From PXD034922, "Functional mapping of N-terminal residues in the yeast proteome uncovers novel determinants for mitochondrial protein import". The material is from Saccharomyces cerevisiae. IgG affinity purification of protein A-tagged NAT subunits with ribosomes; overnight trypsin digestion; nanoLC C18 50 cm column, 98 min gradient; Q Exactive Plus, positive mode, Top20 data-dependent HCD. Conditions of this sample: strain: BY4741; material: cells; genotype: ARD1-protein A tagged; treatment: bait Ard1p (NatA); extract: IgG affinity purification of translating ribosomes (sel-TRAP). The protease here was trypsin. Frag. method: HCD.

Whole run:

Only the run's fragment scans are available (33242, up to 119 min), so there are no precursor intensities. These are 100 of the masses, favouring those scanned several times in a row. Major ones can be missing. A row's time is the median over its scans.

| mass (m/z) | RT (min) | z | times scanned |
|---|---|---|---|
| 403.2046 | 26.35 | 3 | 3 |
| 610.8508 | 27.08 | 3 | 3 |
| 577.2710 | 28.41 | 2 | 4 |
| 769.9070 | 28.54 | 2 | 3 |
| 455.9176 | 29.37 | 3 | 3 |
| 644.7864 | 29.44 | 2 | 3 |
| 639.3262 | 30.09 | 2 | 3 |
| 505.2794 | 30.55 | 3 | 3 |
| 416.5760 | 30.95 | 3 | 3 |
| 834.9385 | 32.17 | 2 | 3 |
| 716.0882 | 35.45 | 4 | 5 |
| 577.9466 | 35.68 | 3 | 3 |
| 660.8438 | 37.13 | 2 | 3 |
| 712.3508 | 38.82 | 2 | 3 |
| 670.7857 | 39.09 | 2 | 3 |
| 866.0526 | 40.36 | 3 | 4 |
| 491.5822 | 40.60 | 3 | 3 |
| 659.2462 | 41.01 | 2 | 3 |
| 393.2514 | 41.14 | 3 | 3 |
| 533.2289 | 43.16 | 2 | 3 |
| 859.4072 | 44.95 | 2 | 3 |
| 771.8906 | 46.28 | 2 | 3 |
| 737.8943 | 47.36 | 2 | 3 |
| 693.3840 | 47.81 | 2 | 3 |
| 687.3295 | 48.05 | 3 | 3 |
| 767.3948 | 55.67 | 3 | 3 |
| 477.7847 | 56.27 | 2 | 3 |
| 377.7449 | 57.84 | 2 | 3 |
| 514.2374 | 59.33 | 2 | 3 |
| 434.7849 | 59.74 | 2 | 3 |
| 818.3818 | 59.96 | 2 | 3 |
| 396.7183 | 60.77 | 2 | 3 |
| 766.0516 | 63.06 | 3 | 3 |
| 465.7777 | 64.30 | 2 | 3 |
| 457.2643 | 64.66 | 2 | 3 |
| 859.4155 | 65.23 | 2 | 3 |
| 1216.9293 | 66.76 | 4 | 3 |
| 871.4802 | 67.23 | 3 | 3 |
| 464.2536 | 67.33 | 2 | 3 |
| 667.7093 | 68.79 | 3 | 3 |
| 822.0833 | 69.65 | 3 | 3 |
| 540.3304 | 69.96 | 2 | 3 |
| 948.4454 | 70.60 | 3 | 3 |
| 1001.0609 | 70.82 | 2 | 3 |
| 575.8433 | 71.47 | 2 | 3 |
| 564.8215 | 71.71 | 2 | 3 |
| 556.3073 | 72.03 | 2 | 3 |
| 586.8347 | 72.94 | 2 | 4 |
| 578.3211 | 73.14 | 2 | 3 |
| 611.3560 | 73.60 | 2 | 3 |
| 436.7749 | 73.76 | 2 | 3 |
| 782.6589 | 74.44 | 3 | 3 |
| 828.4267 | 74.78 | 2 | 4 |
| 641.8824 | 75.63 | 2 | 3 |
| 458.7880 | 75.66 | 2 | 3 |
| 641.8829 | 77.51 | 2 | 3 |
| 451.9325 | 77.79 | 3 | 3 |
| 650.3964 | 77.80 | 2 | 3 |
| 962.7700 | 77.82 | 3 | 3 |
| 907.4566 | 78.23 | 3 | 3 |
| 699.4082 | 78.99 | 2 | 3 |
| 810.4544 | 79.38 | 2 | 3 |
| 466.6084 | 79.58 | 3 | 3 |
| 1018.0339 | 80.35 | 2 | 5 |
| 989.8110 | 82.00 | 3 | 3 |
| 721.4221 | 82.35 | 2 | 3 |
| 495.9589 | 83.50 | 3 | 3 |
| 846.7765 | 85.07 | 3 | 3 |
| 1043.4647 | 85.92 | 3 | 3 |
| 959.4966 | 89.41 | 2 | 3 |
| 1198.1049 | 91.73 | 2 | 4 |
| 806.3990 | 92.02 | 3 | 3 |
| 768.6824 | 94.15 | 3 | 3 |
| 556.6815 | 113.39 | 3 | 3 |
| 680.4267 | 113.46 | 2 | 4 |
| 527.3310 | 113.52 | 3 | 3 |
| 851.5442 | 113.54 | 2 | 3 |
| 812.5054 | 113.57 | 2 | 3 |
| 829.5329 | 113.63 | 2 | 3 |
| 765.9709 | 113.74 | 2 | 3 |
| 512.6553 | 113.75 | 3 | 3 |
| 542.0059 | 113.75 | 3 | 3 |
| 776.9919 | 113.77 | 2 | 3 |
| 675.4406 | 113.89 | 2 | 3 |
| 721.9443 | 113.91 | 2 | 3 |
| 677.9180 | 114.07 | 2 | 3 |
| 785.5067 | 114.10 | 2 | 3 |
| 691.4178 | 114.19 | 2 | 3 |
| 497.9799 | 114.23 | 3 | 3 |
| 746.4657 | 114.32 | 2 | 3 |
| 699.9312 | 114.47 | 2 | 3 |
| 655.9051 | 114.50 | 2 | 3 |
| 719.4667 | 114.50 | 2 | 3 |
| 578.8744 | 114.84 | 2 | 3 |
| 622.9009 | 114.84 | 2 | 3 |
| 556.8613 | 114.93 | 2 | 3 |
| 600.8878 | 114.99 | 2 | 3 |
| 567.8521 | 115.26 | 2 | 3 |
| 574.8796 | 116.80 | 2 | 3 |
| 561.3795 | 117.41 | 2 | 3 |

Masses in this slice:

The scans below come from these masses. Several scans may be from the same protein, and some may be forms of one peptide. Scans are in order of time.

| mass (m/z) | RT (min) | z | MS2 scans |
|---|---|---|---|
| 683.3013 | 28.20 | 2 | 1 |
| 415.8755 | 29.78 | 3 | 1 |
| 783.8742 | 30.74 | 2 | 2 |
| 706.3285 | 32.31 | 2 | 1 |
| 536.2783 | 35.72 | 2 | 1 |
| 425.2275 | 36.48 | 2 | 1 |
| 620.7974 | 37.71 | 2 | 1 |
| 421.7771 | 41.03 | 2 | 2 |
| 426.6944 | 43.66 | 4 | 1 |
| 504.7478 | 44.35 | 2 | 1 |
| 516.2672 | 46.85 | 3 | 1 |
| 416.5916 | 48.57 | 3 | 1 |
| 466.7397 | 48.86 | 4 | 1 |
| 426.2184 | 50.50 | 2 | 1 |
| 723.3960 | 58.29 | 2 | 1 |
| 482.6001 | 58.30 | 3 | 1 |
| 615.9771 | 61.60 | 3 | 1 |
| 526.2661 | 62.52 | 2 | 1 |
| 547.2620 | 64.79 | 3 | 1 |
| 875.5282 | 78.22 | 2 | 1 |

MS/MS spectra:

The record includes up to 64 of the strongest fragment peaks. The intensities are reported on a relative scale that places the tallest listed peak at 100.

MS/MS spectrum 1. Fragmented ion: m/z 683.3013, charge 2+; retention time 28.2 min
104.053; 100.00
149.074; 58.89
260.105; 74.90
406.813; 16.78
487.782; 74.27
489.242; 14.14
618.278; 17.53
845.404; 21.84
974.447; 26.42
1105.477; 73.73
Sequence: MQMENIENEAR isolated at M+1 (prob. 99%)
Assigned peaks:
104.053; 100.00 <M immonium>
149.074; 58.89 <n/a>
260.105; 74.90 <b2>
406.813; 16.78 <n/a>
487.782; 74.27 <n/a>
489.242; 14.14 <y4>
618.278; 17.53 <y5>
845.404; 21.84 <y7>
974.447; 26.42 <y8>
1105.477; 73.73 <y9>

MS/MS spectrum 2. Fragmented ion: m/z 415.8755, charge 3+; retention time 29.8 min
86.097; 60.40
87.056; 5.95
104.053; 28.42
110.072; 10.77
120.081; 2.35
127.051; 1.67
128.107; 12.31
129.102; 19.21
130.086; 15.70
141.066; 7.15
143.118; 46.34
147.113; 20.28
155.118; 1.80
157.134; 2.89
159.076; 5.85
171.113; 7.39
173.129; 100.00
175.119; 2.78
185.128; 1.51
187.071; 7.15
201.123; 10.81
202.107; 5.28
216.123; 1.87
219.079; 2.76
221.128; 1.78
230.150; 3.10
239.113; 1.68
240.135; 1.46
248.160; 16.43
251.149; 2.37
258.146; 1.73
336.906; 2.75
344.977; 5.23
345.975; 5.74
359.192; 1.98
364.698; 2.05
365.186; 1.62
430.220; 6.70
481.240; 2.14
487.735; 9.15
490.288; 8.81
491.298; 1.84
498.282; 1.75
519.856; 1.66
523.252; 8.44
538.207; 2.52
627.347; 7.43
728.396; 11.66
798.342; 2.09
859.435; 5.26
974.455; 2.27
Sequence: SIADMTHLETK (prob. 99%)
Assigned peaks:
86.097; 60.40 <L/I immonium>
87.056; 5.95 <n/a>
104.053; 28.42 <M immonium>
110.072; 10.77 <H immonium>
120.081; 2.35 <n/a>
127.051; 1.67 <n/a>
128.107; 12.31 <n/a>
129.102; 19.21 <y1-H2O>
130.086; 15.70 <y1-NH3>
141.066; 7.15 <n/a>
143.118; 46.34 <n/a>
147.113; 20.28 <y1>
155.118; 1.80 <n/a>
157.134; 2.89 <internal IA-CO>
159.076; 5.85 <internal AD-CO>
171.113; 7.39 <n/a>
173.129; 100.00 <a2>
175.119; 2.78 <n/a>
185.128; 1.51 <internal IA>
187.071; 7.15 <internal AD>
201.123; 10.81 <b2>
202.107; 5.28 <n/a>
216.123; 1.87 <n/a>
219.079; 2.76 <n/a>
221.128; 1.78 <n/a>
230.150; 3.10 <y2-H2O>
239.113; 1.68 <internal TH>
240.135; 1.46 <n/a>
248.160; 16.43 <y2>
251.149; 2.37 <internal HL>
258.146; 1.73 <n/a>
336.906; 2.75 <n/a>
344.977; 5.23 <n/a>
345.975; 5.74 <n/a>
359.192; 1.98 <y3-H2O>
364.698; 2.05 <y6++>
365.186; 1.62 <n/a>
430.220; 6.70 <y7++>
481.240; 2.14 <internal THLE>
487.735; 9.15 <y8++>
490.288; 8.81 <y4>
491.298; 1.84 <n/a>
498.282; 1.75 <n/a>
519.856; 1.66 <n/a>
523.252; 8.44 <y9++>
538.207; 2.52 <n/a>
627.347; 7.43 <y5>
728.396; 11.66 <y6>
798.342; 2.09 <n/a>
859.435; 5.26 <y7>
974.455; 2.27 <y8>

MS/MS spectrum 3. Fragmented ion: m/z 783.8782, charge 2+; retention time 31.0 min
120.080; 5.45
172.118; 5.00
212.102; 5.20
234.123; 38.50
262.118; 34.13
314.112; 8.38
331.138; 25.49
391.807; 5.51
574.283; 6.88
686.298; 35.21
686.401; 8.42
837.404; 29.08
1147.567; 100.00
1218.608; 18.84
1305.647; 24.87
Sequence: NFSAPNVSSSSNSLR (prob. 90%)
Assigned peaks:
120.080; 5.45 <F immonium>
172.118; 5.00 <n/a>
212.102; 5.20 <internal PN>
234.123; 38.50 <a2>
262.118; 34.13 <b2>
314.112; 8.38 <n/a>
331.138; 25.49 <b3-H2O>
391.807; 5.51 <n/a>
574.283; 6.88 <y11++>
686.298; 35.21 <n/a>
686.401; 8.42 <n/a>
837.404; 29.08 <y8>
1147.567; 100.00 <y11>
1218.608; 18.84 <y12>
1305.647; 24.87 <y13>

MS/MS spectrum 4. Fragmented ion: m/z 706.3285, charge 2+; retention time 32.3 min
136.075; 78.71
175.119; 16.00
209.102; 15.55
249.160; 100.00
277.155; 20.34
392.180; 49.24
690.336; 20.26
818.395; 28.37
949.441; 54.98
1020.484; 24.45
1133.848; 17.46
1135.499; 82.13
Sequence: LYDAMQTDEVAR (prob. 99%)
Assigned peaks:
136.075; 78.71 <Y immonium>
175.119; 16.00 <y1>
209.102; 15.55 <n/a>
249.160; 100.00 <a2>
277.155; 20.34 <b2>
392.180; 49.24 <b3>
690.336; 20.26 <y6>
818.395; 28.37 <y7>
949.441; 54.98 <y8>
1020.484; 24.45 <y9>
1133.848; 17.46 <n/a>
1135.499; 82.13 <y10>

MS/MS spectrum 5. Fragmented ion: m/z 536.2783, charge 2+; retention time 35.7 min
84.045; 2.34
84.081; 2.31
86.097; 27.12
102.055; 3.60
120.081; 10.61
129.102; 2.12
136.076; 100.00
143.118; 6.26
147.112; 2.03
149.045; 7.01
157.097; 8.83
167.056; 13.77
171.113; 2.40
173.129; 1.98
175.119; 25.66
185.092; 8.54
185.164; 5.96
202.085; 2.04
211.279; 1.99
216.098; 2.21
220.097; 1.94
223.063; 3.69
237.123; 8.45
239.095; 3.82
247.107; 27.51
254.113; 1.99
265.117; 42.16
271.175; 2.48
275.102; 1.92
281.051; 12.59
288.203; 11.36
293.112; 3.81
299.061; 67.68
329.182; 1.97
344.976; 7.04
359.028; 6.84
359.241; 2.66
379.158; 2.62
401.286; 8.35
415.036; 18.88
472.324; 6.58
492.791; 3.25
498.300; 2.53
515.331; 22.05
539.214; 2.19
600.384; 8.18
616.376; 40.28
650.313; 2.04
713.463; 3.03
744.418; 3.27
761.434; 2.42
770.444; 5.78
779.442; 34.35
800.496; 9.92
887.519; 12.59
Sequence: EYYTNIIR (prob. 99%)
Assigned peaks:
84.045; 2.34 <E-H2O immonium>
84.081; 2.31 <n/a>
86.097; 27.12 <L/I immonium>
102.055; 3.60 <a1>
120.081; 10.61 <n/a>
129.102; 2.12 <n/a>
136.076; 100.00 <Y immonium>
143.118; 6.26 <n/a>
147.112; 2.03 <n/a>
149.045; 7.01 <n/a>
157.097; 8.83 <n/a>
167.056; 13.77 <n/a>
171.113; 2.40 <n/a>
173.129; 1.98 <n/a>
175.119; 25.66 <y1>
185.092; 8.54 <n/a>
185.164; 5.96 <n/a>
202.085; 2.04 <n/a>
211.279; 1.99 <n/a>
216.098; 2.21 <internal TN>
220.097; 1.94 <n/a>
223.063; 3.69 <n/a>
237.123; 8.45 <n/a>
239.095; 3.82 <n/a>
247.107; 27.51 <n/a>
254.113; 1.99 <n/a>
265.117; 42.16 <a2>
271.175; 2.48 <y2-NH3>
275.102; 1.92 <b2-H2O>
281.051; 12.59 <n/a>
288.203; 11.36 <y2>
293.112; 3.81 <b2>
299.061; 67.68 <n/a>
329.182; 1.97 <internal TNI>
344.976; 7.04 <n/a>
359.028; 6.84 <n/a>
359.241; 2.66 <n/a>
379.158; 2.62 <internal YTN>
401.286; 8.35 <y3>
415.036; 18.88 <n/a>
472.324; 6.58 <n/a>
492.791; 3.25 <n/a>
498.300; 2.53 <y4-NH3>
515.331; 22.05 <y4>
539.214; 2.19 <b4-H2O>
600.384; 8.18 <n/a>
616.376; 40.28 <y5>
650.313; 2.04 <n/a>
713.463; 3.03 <n/a>
744.418; 3.27 <n/a>
761.434; 2.42 <y6-H2O>
770.444; 5.78 <n/a>
779.442; 34.35 <y6>
800.496; 9.92 <n/a>
887.519; 12.59 <n/a>

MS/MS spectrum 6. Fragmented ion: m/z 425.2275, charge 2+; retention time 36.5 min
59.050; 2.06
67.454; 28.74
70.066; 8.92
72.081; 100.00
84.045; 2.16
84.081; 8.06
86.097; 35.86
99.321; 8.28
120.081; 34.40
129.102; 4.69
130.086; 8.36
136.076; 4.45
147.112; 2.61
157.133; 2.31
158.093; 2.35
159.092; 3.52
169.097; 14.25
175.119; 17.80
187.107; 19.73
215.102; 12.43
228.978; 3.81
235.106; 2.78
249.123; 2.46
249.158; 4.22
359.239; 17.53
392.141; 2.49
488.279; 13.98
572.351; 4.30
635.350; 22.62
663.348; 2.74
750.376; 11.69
Sequence: VDFEALR (prob. 99%)
Assigned peaks:
59.050; 2.06 <n/a>
67.454; 28.74 <n/a>
70.066; 8.92 <n/a>
72.081; 100.00 <V immonium>
84.045; 2.16 <E-H2O immonium>
84.081; 8.06 <n/a>
86.097; 35.86 <L/I immonium>
99.321; 8.28 <n/a>
120.081; 34.40 <F immonium>
129.102; 4.69 <n/a>
130.086; 8.36 <n/a>
136.076; 4.45 <n/a>
147.112; 2.61 <n/a>
157.133; 2.31 <n/a>
158.093; 2.35 <y1-NH3>
159.092; 3.52 <n/a>
169.097; 14.25 <n/a>
175.119; 17.80 <y1>
187.107; 19.73 <a2>
215.102; 12.43 <b2>
228.978; 3.81 <n/a>
235.106; 2.78 <n/a>
249.123; 2.46 <n/a>
249.158; 4.22 <n/a>
359.239; 17.53 <y3>
392.141; 2.49 <n/a>
488.279; 13.98 <y4>
572.351; 4.30 <n/a>
635.350; 22.62 <y5>
663.348; 2.74 <n/a>
750.376; 11.69 <y6>

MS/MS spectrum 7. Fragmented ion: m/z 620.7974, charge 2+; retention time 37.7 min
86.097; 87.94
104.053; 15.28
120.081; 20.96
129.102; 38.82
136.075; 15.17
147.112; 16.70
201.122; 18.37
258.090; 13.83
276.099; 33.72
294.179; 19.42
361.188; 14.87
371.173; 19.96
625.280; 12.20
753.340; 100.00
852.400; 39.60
Sequence: MGSLVGASDEFK (prob. 99%)
Assigned peaks:
86.097; 87.94 <L/I immonium>
104.053; 15.28 <M immonium>
120.081; 20.96 <F immonium>
129.102; 38.82 <y1-H2O>
136.075; 15.17 <n/a>
147.112; 16.70 <y1>
201.122; 18.37 <internal SL>
258.090; 13.83 <b3-H2O>
276.099; 33.72 <b3>
294.179; 19.42 <y2>
361.188; 14.87 <n/a>
371.173; 19.96 <b4-H2O>
625.280; 12.20 <y5>
753.340; 100.00 <y7>
852.400; 39.60 <y8>

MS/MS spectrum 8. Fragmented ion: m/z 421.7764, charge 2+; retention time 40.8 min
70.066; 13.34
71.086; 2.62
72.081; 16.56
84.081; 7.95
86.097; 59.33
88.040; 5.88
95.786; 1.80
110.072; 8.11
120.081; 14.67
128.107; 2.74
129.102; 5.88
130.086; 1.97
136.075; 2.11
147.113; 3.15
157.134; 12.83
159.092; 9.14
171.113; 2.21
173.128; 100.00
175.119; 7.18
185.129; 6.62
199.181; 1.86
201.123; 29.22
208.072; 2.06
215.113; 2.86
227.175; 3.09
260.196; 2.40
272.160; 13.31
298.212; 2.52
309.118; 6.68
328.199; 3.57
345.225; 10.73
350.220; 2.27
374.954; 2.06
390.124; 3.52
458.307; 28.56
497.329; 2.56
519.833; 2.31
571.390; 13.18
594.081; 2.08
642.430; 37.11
Sequence: SIAIIIGR (prob. 99%)
Assigned peaks:
70.066; 13.34 <n/a>
71.086; 2.62 <n/a>
72.081; 16.56 <n/a>
84.081; 7.95 <n/a>
86.097; 59.33 <L/I immonium>
88.040; 5.88 <n/a>
95.786; 1.80 <n/a>
110.072; 8.11 <n/a>
120.081; 14.67 <n/a>
128.107; 2.74 <n/a>
129.102; 5.88 <n/a>
130.086; 1.97 <n/a>
136.075; 2.11 <n/a>
147.113; 3.15 <n/a>
157.134; 12.83 <internal IA-CO>
159.092; 9.14 <n/a>
171.113; 2.21 <internal IG>
173.128; 100.00 <a2>
175.119; 7.18 <y1>
185.129; 6.62 <internal IA>
199.181; 1.86 <internal II-CO>
201.123; 29.22 <b2>
208.072; 2.06 <n/a>
215.113; 2.86 <y2-NH3>
227.175; 3.09 <internal II>
260.196; 2.40 <n/a>
272.160; 13.31 <b3>
298.212; 2.52 <internal IAI>
309.118; 6.68 <n/a>
328.199; 3.57 <y3-NH3>
345.225; 10.73 <y3>
350.220; 2.27 <n/a>
374.954; 2.06 <n/a>
390.124; 3.52 <n/a>
458.307; 28.56 <y4>
497.329; 2.56 <n/a>
519.833; 2.31 <n/a>
571.390; 13.18 <y5>
594.081; 2.08 <n/a>
642.430; 37.11 <y6>

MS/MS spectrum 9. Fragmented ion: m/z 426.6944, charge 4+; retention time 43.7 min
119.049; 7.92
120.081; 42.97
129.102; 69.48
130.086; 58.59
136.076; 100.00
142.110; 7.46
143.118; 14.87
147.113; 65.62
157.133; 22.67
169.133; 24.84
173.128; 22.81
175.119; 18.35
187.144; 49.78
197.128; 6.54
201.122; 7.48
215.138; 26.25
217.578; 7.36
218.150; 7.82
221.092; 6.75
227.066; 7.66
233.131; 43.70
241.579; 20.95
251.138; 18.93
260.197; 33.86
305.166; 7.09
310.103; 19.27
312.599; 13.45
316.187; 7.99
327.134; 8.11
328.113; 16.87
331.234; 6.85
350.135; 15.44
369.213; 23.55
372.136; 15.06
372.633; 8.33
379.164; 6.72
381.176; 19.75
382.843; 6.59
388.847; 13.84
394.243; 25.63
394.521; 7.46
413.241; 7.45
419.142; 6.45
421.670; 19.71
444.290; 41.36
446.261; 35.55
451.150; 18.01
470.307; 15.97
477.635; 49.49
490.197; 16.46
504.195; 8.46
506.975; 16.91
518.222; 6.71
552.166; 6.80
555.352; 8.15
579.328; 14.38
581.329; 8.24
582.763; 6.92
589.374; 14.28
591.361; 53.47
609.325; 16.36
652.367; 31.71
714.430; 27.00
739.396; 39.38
Sequence: no confident match

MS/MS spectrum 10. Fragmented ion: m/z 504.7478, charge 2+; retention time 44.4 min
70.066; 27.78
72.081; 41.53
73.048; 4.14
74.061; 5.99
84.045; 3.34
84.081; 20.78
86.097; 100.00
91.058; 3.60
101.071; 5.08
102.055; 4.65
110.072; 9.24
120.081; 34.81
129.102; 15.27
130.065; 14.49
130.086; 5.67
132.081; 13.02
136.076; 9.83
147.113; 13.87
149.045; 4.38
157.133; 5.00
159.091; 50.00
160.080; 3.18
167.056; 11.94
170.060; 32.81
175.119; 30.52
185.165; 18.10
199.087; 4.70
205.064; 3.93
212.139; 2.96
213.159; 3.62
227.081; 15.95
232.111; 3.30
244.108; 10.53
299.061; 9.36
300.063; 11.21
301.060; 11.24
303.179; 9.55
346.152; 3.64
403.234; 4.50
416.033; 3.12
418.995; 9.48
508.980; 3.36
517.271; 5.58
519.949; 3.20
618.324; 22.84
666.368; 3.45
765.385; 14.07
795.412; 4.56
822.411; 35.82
Sequence: WGFTNLDR (prob. 99%)
Assigned peaks:
70.066; 27.78 <n/a>
72.081; 41.53 <n/a>
73.048; 4.14 <n/a>
74.061; 5.99 <T immonium>
84.045; 3.34 <n/a>
84.081; 20.78 <n/a>
86.097; 100.00 <L/I immonium>
91.058; 3.60 <n/a>
101.071; 5.08 <n/a>
102.055; 4.65 <n/a>
110.072; 9.24 <n/a>
120.081; 34.81 <F immonium>
129.102; 15.27 <n/a>
130.065; 14.49 <n/a>
130.086; 5.67 <n/a>
132.081; 13.02 <n/a>
136.076; 9.83 <n/a>
147.113; 13.87 <n/a>
149.045; 4.38 <n/a>
157.133; 5.00 <n/a>
159.091; 50.00 <W immonium>
160.080; 3.18 <n/a>
167.056; 11.94 <n/a>
170.060; 32.81 <n/a>
175.119; 30.52 <y1>
185.165; 18.10 <n/a>
199.087; 4.70 <n/a>
205.064; 3.93 <n/a>
212.139; 2.96 <n/a>
213.159; 3.62 <n/a>
227.081; 15.95 <n/a>
232.111; 3.30 <n/a>
244.108; 10.53 <b2>
299.061; 9.36 <n/a>
300.063; 11.21 <n/a>
301.060; 11.24 <n/a>
303.179; 9.55 <n/a>
346.152; 3.64 <n/a>
403.234; 4.50 <y3>
416.033; 3.12 <n/a>
418.995; 9.48 <n/a>
508.980; 3.36 <n/a>
517.271; 5.58 <y4>
519.949; 3.20 <n/a>
618.324; 22.84 <y5>
666.368; 3.45 <n/a>
765.385; 14.07 <y6>
795.412; 4.56 <n/a>
822.411; 35.82 <y7>

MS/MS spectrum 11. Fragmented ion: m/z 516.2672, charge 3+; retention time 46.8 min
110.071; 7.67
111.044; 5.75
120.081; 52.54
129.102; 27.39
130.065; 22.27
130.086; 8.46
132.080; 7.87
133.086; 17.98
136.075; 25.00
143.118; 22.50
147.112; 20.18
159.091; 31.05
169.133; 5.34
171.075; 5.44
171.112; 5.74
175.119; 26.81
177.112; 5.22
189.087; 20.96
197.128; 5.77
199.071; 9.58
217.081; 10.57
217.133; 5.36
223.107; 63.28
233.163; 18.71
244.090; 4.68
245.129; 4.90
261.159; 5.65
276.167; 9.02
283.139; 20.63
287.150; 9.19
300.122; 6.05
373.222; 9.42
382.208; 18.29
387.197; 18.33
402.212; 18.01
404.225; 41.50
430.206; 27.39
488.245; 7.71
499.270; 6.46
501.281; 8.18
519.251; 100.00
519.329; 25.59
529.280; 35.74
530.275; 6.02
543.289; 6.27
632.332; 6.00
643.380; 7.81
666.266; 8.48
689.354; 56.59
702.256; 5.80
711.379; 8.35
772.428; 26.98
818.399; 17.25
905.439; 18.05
Sequence: VPANFISEGLDQTR (prob. 99%)
Assigned peaks:
110.071; 7.67 <n/a>
111.044; 5.75 <n/a>
120.081; 52.54 <F immonium>
129.102; 27.39 <n/a>
130.065; 22.27 <n/a>
130.086; 8.46 <n/a>
132.080; 7.87 <n/a>
133.086; 17.98 <n/a>
136.075; 25.00 <n/a>
143.118; 22.50 <internal GL-CO>
147.112; 20.18 <n/a>
159.091; 31.05 <n/a>
169.133; 5.34 <a2>
171.075; 5.44 <n/a>
171.112; 5.74 <internal GL>
175.119; 26.81 <y1>
177.112; 5.22 <n/a>
189.087; 20.96 <internal SE-CO>
197.128; 5.77 <b2>
199.071; 9.58 <internal SE-H2O>
217.081; 10.57 <internal SE>
217.133; 5.36 <n/a>
223.107; 63.28 <n/a>
233.163; 18.71 <internal FI-CO>
244.090; 4.68 <n/a>
245.129; 4.90 <n/a>
261.159; 5.65 <internal FI>
276.167; 9.02 <y2>
283.139; 20.63 <internal PAN>
287.150; 9.19 <n/a>
300.122; 6.05 <n/a>
373.222; 9.42 <n/a>
382.208; 18.29 <b4>
387.197; 18.33 <y3-NH3>
402.212; 18.01 <n/a>
404.225; 41.50 <y3>
430.206; 27.39 <internal PANF>
488.245; 7.71 <n/a>
499.270; 6.46 <n/a>
501.281; 8.18 <a5>
519.251; 100.00 <y4>
519.329; 25.59 <n/a>
529.280; 35.74 <b5>
530.275; 6.02 <n/a>
543.289; 6.27 <internal PANFI>
632.332; 6.00 <y5>
643.380; 7.81 <n/a>
666.266; 8.48 <n/a>
689.354; 56.59 <y6>
702.256; 5.80 <n/a>
711.379; 8.35 <b7-H2O>
772.428; 26.98 <n/a>
818.399; 17.25 <y7>
905.439; 18.05 <y8>

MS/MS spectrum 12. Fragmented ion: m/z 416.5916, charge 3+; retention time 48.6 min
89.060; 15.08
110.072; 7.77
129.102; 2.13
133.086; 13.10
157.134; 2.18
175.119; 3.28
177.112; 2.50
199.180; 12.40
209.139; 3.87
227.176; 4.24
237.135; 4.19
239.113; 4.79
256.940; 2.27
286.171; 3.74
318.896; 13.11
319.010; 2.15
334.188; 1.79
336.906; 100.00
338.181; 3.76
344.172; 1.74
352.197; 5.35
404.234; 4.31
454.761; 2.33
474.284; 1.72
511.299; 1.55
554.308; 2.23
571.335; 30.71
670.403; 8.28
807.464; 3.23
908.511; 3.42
Sequence: ILLTHVPLWR (prob. 99%)
Assigned peaks:
89.060; 15.08 <n/a>
110.072; 7.77 <H immonium>
129.102; 2.13 <n/a>
133.086; 13.10 <n/a>
157.134; 2.18 <n/a>
175.119; 3.28 <y1>
177.112; 2.50 <n/a>
199.180; 12.40 <a2>
209.139; 3.87 <n/a>
227.176; 4.24 <b2>
237.135; 4.19 <n/a>
239.113; 4.79 <n/a>
256.940; 2.27 <n/a>
286.171; 3.74 <y4++>
318.896; 13.11 <n/a>
319.010; 2.15 <n/a>
334.188; 1.79 <internal HVP>
336.906; 100.00 <n/a>
338.181; 3.76 <internal THV>
344.172; 1.74 <y2-NH3>
352.197; 5.35 <internal LTH>
404.234; 4.31 <y6++>
454.761; 2.33 <y7++>
474.284; 1.72 <y3>
511.299; 1.55 <y8++>
554.308; 2.23 <y4-NH3>
571.335; 30.71 <y4>
670.403; 8.28 <y5>
807.464; 3.23 <y6>
908.511; 3.42 <y7>

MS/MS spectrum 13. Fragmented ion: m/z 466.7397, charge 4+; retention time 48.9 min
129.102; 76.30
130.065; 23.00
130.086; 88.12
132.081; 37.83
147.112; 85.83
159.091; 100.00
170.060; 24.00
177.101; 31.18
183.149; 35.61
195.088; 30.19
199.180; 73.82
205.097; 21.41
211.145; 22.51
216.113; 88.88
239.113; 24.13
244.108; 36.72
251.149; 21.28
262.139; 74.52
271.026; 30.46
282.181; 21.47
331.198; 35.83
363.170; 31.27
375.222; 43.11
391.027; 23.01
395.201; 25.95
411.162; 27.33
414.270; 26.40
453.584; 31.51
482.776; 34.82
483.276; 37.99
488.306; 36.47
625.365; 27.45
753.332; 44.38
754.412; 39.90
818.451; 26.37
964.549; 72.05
Sequence: FGWDTHGVPIEHIIDK (prob. 99%)
Assigned peaks:
129.102; 76.30 <y1-H2O>
130.065; 23.00 <n/a>
130.086; 88.12 <y1-NH3>
132.081; 37.83 <n/a>
147.112; 85.83 <y1>
159.091; 100.00 <W immonium>
170.060; 24.00 <n/a>
177.101; 31.18 <a2>
183.149; 35.61 <internal PI-CO>
195.088; 30.19 <internal HG>
199.180; 73.82 <n/a>
205.097; 21.41 <b2>
211.145; 22.51 <internal PI>
216.113; 88.88 <internal GW-CO>
239.113; 24.13 <internal TH>
244.108; 36.72 <internal GW>
251.149; 21.28 <internal HI>
262.139; 74.52 <y2>
271.026; 30.46 <n/a>
282.181; 21.47 <n/a>
331.198; 35.83 <n/a>
363.170; 31.27 <n/a>
375.222; 43.11 <y3>
391.027; 23.01 <n/a>
395.201; 25.95 <internal THGV>
411.162; 27.33 <internal DTHG>
414.270; 26.40 <n/a>
453.584; 31.51 <y12+++>
482.776; 34.82 <y8++>
483.276; 37.99 <y8++ M+1>
488.306; 36.47 <y4>
625.365; 27.45 <y5>
753.332; 44.38 <n/a>
754.412; 39.90 <y6>
818.451; 26.37 <n/a>
964.549; 72.05 <y8>

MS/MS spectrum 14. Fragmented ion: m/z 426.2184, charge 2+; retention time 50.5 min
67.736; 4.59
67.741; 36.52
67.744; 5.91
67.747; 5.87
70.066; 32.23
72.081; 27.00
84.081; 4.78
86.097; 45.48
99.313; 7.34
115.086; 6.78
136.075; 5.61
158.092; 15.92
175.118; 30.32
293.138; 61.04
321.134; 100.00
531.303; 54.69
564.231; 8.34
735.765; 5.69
Sequence: no confident match

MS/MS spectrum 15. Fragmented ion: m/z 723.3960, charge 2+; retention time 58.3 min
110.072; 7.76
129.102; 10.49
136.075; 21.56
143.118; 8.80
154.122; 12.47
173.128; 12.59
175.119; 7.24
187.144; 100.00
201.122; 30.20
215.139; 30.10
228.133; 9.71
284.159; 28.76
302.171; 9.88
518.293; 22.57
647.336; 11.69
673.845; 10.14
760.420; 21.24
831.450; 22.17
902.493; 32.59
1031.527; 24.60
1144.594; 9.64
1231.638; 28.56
Sequence: TLSLEAALESNLGK (prob. 99%)
Assigned peaks:
110.072; 7.76 <n/a>
129.102; 10.49 <y1-H2O>
136.075; 21.56 <n/a>
143.118; 8.80 <n/a>
154.122; 12.47 <n/a>
173.128; 12.59 <internal LS-CO>
175.119; 7.24 <n/a>
187.144; 100.00 <a2>
201.122; 30.20 <internal LS>
215.139; 30.10 <b2>
228.133; 9.71 <internal NL>
284.159; 28.76 <b3-H2O>
302.171; 9.88 <b3>
518.293; 22.57 <y5>
647.336; 11.69 <y6>
673.845; 10.14 <n/a>
760.420; 21.24 <y7>
831.450; 22.17 <y8>
902.493; 32.59 <y9>
1031.527; 24.60 <y10>
1144.594; 9.64 <n/a>
1231.638; 28.56 <n/a>

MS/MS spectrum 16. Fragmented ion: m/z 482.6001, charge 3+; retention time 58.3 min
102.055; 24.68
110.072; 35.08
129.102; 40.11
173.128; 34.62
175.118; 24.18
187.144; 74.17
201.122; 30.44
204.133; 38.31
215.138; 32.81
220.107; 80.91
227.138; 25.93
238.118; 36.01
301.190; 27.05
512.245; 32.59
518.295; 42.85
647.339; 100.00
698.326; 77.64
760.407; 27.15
The same neutral mass as scan 15, in a different charge state and at about the same time. The peaks in common include that scan's b2, y5, y6 and y7.
Sequence: TLSLEAALESNLGK (prob. 90%)
Assigned peaks:
102.055; 24.68 <E immonium>
110.072; 35.08 <n/a>
129.102; 40.11 <y1-H2O>
173.128; 34.62 <internal LS-CO>
175.118; 24.18 <n/a>
187.144; 74.17 <a2>
201.122; 30.44 <internal LS>
204.133; 38.31 <y2>
215.138; 32.81 <b2>
220.107; 80.91 <n/a>
227.138; 25.93 <n/a>
238.118; 36.01 <n/a>
301.190; 27.05 <n/a>
512.245; 32.59 <n/a>
518.295; 42.85 <y5>
647.339; 100.00 <y6>
698.326; 77.64 <n/a>
760.407; 27.15 <y7>

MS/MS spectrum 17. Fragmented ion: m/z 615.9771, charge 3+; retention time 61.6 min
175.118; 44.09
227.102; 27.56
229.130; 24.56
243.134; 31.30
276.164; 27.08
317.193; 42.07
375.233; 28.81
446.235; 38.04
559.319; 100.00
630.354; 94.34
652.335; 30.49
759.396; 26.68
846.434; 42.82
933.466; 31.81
Sequence: VSNELEQLSSEALEAAR (prob. 99%)
Assigned peaks:
175.118; 44.09 <y1>
227.102; 27.56 <n/a>
229.130; 24.56 <y2-NH3>
243.134; 31.30 <internal EL>
276.164; 27.08 <n/a>
317.193; 42.07 <y3>
375.233; 28.81 <n/a>
446.235; 38.04 <y4>
559.319; 100.00 <y5>
630.354; 94.34 <y6>
652.335; 30.49 <y12++>
759.396; 26.68 <y7>
846.434; 42.82 <y8>
933.466; 31.81 <y9>

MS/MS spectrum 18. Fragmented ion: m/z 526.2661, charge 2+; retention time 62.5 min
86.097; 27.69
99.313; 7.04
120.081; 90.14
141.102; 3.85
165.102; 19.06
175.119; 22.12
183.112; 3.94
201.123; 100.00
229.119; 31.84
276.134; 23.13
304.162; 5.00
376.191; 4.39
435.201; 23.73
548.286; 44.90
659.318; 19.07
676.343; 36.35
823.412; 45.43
Sequence: DLFQLMER (prob. 99%)
Assigned peaks:
86.097; 27.69 <L/I immonium>
99.313; 7.04 <n/a>
120.081; 90.14 <F immonium>
141.102; 3.85 <n/a>
165.102; 19.06 <n/a>
175.119; 22.12 <y1>
183.112; 3.94 <n/a>
201.123; 100.00 <a2>
229.119; 31.84 <b2>
276.134; 23.13 <internal FQ>
304.162; 5.00 <y2>
376.191; 4.39 <b3>
435.201; 23.73 <y3>
548.286; 44.90 <y4>
659.318; 19.07 <y5-NH3>
676.343; 36.35 <y5>
823.412; 45.43 <y6>

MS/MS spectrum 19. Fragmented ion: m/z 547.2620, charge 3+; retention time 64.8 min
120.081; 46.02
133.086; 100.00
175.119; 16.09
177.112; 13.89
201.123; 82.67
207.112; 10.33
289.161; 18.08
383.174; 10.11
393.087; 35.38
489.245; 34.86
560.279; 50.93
Sequence: DIFNSFNELAAENR (prob. 90%)
Assigned peaks:
120.081; 46.02 <F immonium>
133.086; 100.00 <n/a>
175.119; 16.09 <y1>
177.112; 13.89 <n/a>
201.123; 82.67 <a2>
207.112; 10.33 <n/a>
289.161; 18.08 <y2>
383.174; 10.11 <n/a>
393.087; 35.38 <n/a>
489.245; 34.86 <y4>
560.279; 50.93 <y5>

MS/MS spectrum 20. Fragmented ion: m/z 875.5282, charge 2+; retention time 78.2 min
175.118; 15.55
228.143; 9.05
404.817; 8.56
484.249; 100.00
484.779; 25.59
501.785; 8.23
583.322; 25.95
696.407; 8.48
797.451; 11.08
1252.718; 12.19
Sequence: LVSVVTQLLTLVPPDR (prob. 90%)
Assigned peaks:
175.118; 15.55 <y1>
228.143; 9.05 <n/a>
404.817; 8.56 <n/a>
484.249; 100.00 <y4>
484.779; 25.59 <n/a>
501.785; 8.23 <n/a>
583.322; 25.95 <y5>
696.407; 8.48 <y6>
797.451; 11.08 <y7>
1252.718; 12.19 <y11>

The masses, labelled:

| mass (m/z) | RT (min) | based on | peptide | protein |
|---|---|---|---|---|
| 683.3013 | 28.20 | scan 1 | MQMENIENEAR isolated at M+1 | BNI1 |
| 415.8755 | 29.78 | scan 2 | SIADMTHLETK | BRE1 |
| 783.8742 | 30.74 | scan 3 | NFSAPNVSSSSNSLR | PTK2 |
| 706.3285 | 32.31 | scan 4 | LYDAMQTDEVAR | BNI1 |
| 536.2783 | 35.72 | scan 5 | EYYTNIIR | BRE1 |
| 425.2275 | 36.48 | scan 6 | VDFEALR | BRE1 |
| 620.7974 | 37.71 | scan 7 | MGSLVGASDEFK | BNI1 |
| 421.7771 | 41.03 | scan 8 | SIAIIIGR | REP2 |
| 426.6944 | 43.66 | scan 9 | not assigned | - |
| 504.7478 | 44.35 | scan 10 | WGFTNLDR | RPL10 |
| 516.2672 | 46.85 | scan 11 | VPANFISEGLDQTR | ILS1 |
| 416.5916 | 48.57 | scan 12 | ILLTHVPLWR | CDC1 |
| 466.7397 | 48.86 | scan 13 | FGWDTHGVPIEHIIDK | ILS1 |
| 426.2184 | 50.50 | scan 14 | not assigned | - |
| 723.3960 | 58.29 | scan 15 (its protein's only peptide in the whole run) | TLSLEAALESNLGK | EFR3 (rests on one peptide) |
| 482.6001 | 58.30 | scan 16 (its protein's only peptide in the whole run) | TLSLEAALESNLGK | EFR3 (rests on one peptide) |
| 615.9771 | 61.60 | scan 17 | VSNELEQLSSEALEAAR | RPL10 |
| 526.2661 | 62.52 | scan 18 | DLFQLMER | PTK2 |
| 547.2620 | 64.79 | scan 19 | DIFNSFNELAAENR | REP2 |
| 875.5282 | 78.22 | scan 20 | LVSVVTQLLTLVPPDR | REP2 |

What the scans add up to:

- Scans 1, 4 and 7: 3 peptides of Protein BNI1 (BNI1, P41832). These scans cover residues 527-538, 707-718 and 872-882 of its 1953 residues.
- Scans 2, 5 and 6: 3 peptides of E3 ubiquitin-protein ligase BRE1 (BRE1, Q07457). These scans cover residues 43-49, 169-176 and 581-591 of its 700 residues.
- Scans 3 and 18: 2 peptides of Serine/threonine-protein kinase PTK2/STK2 (PTK2, P47116). These scans cover residues 347-354 and 766-780 of its 818 residues.
- Scans 8, 19 and 20: 3 peptides of Partitioning protein REP2 (REP2, P03872). These scans cover residues 135-142, 178-193 and 209-222 of its 296 residues.
- Scans 10 and 17: 2 peptides of Large ribosomal subunit protein uL16 (RPL10, P41805). These scans cover residues 53-69 and 171-178 of its 221 residues.
- Scans 11 and 13: 2 peptides of Isoleucine--tRNA ligase, cytoplasmic (ILS1, P09436). These scans cover residues 82-97 and 554-567 of its 1072 residues.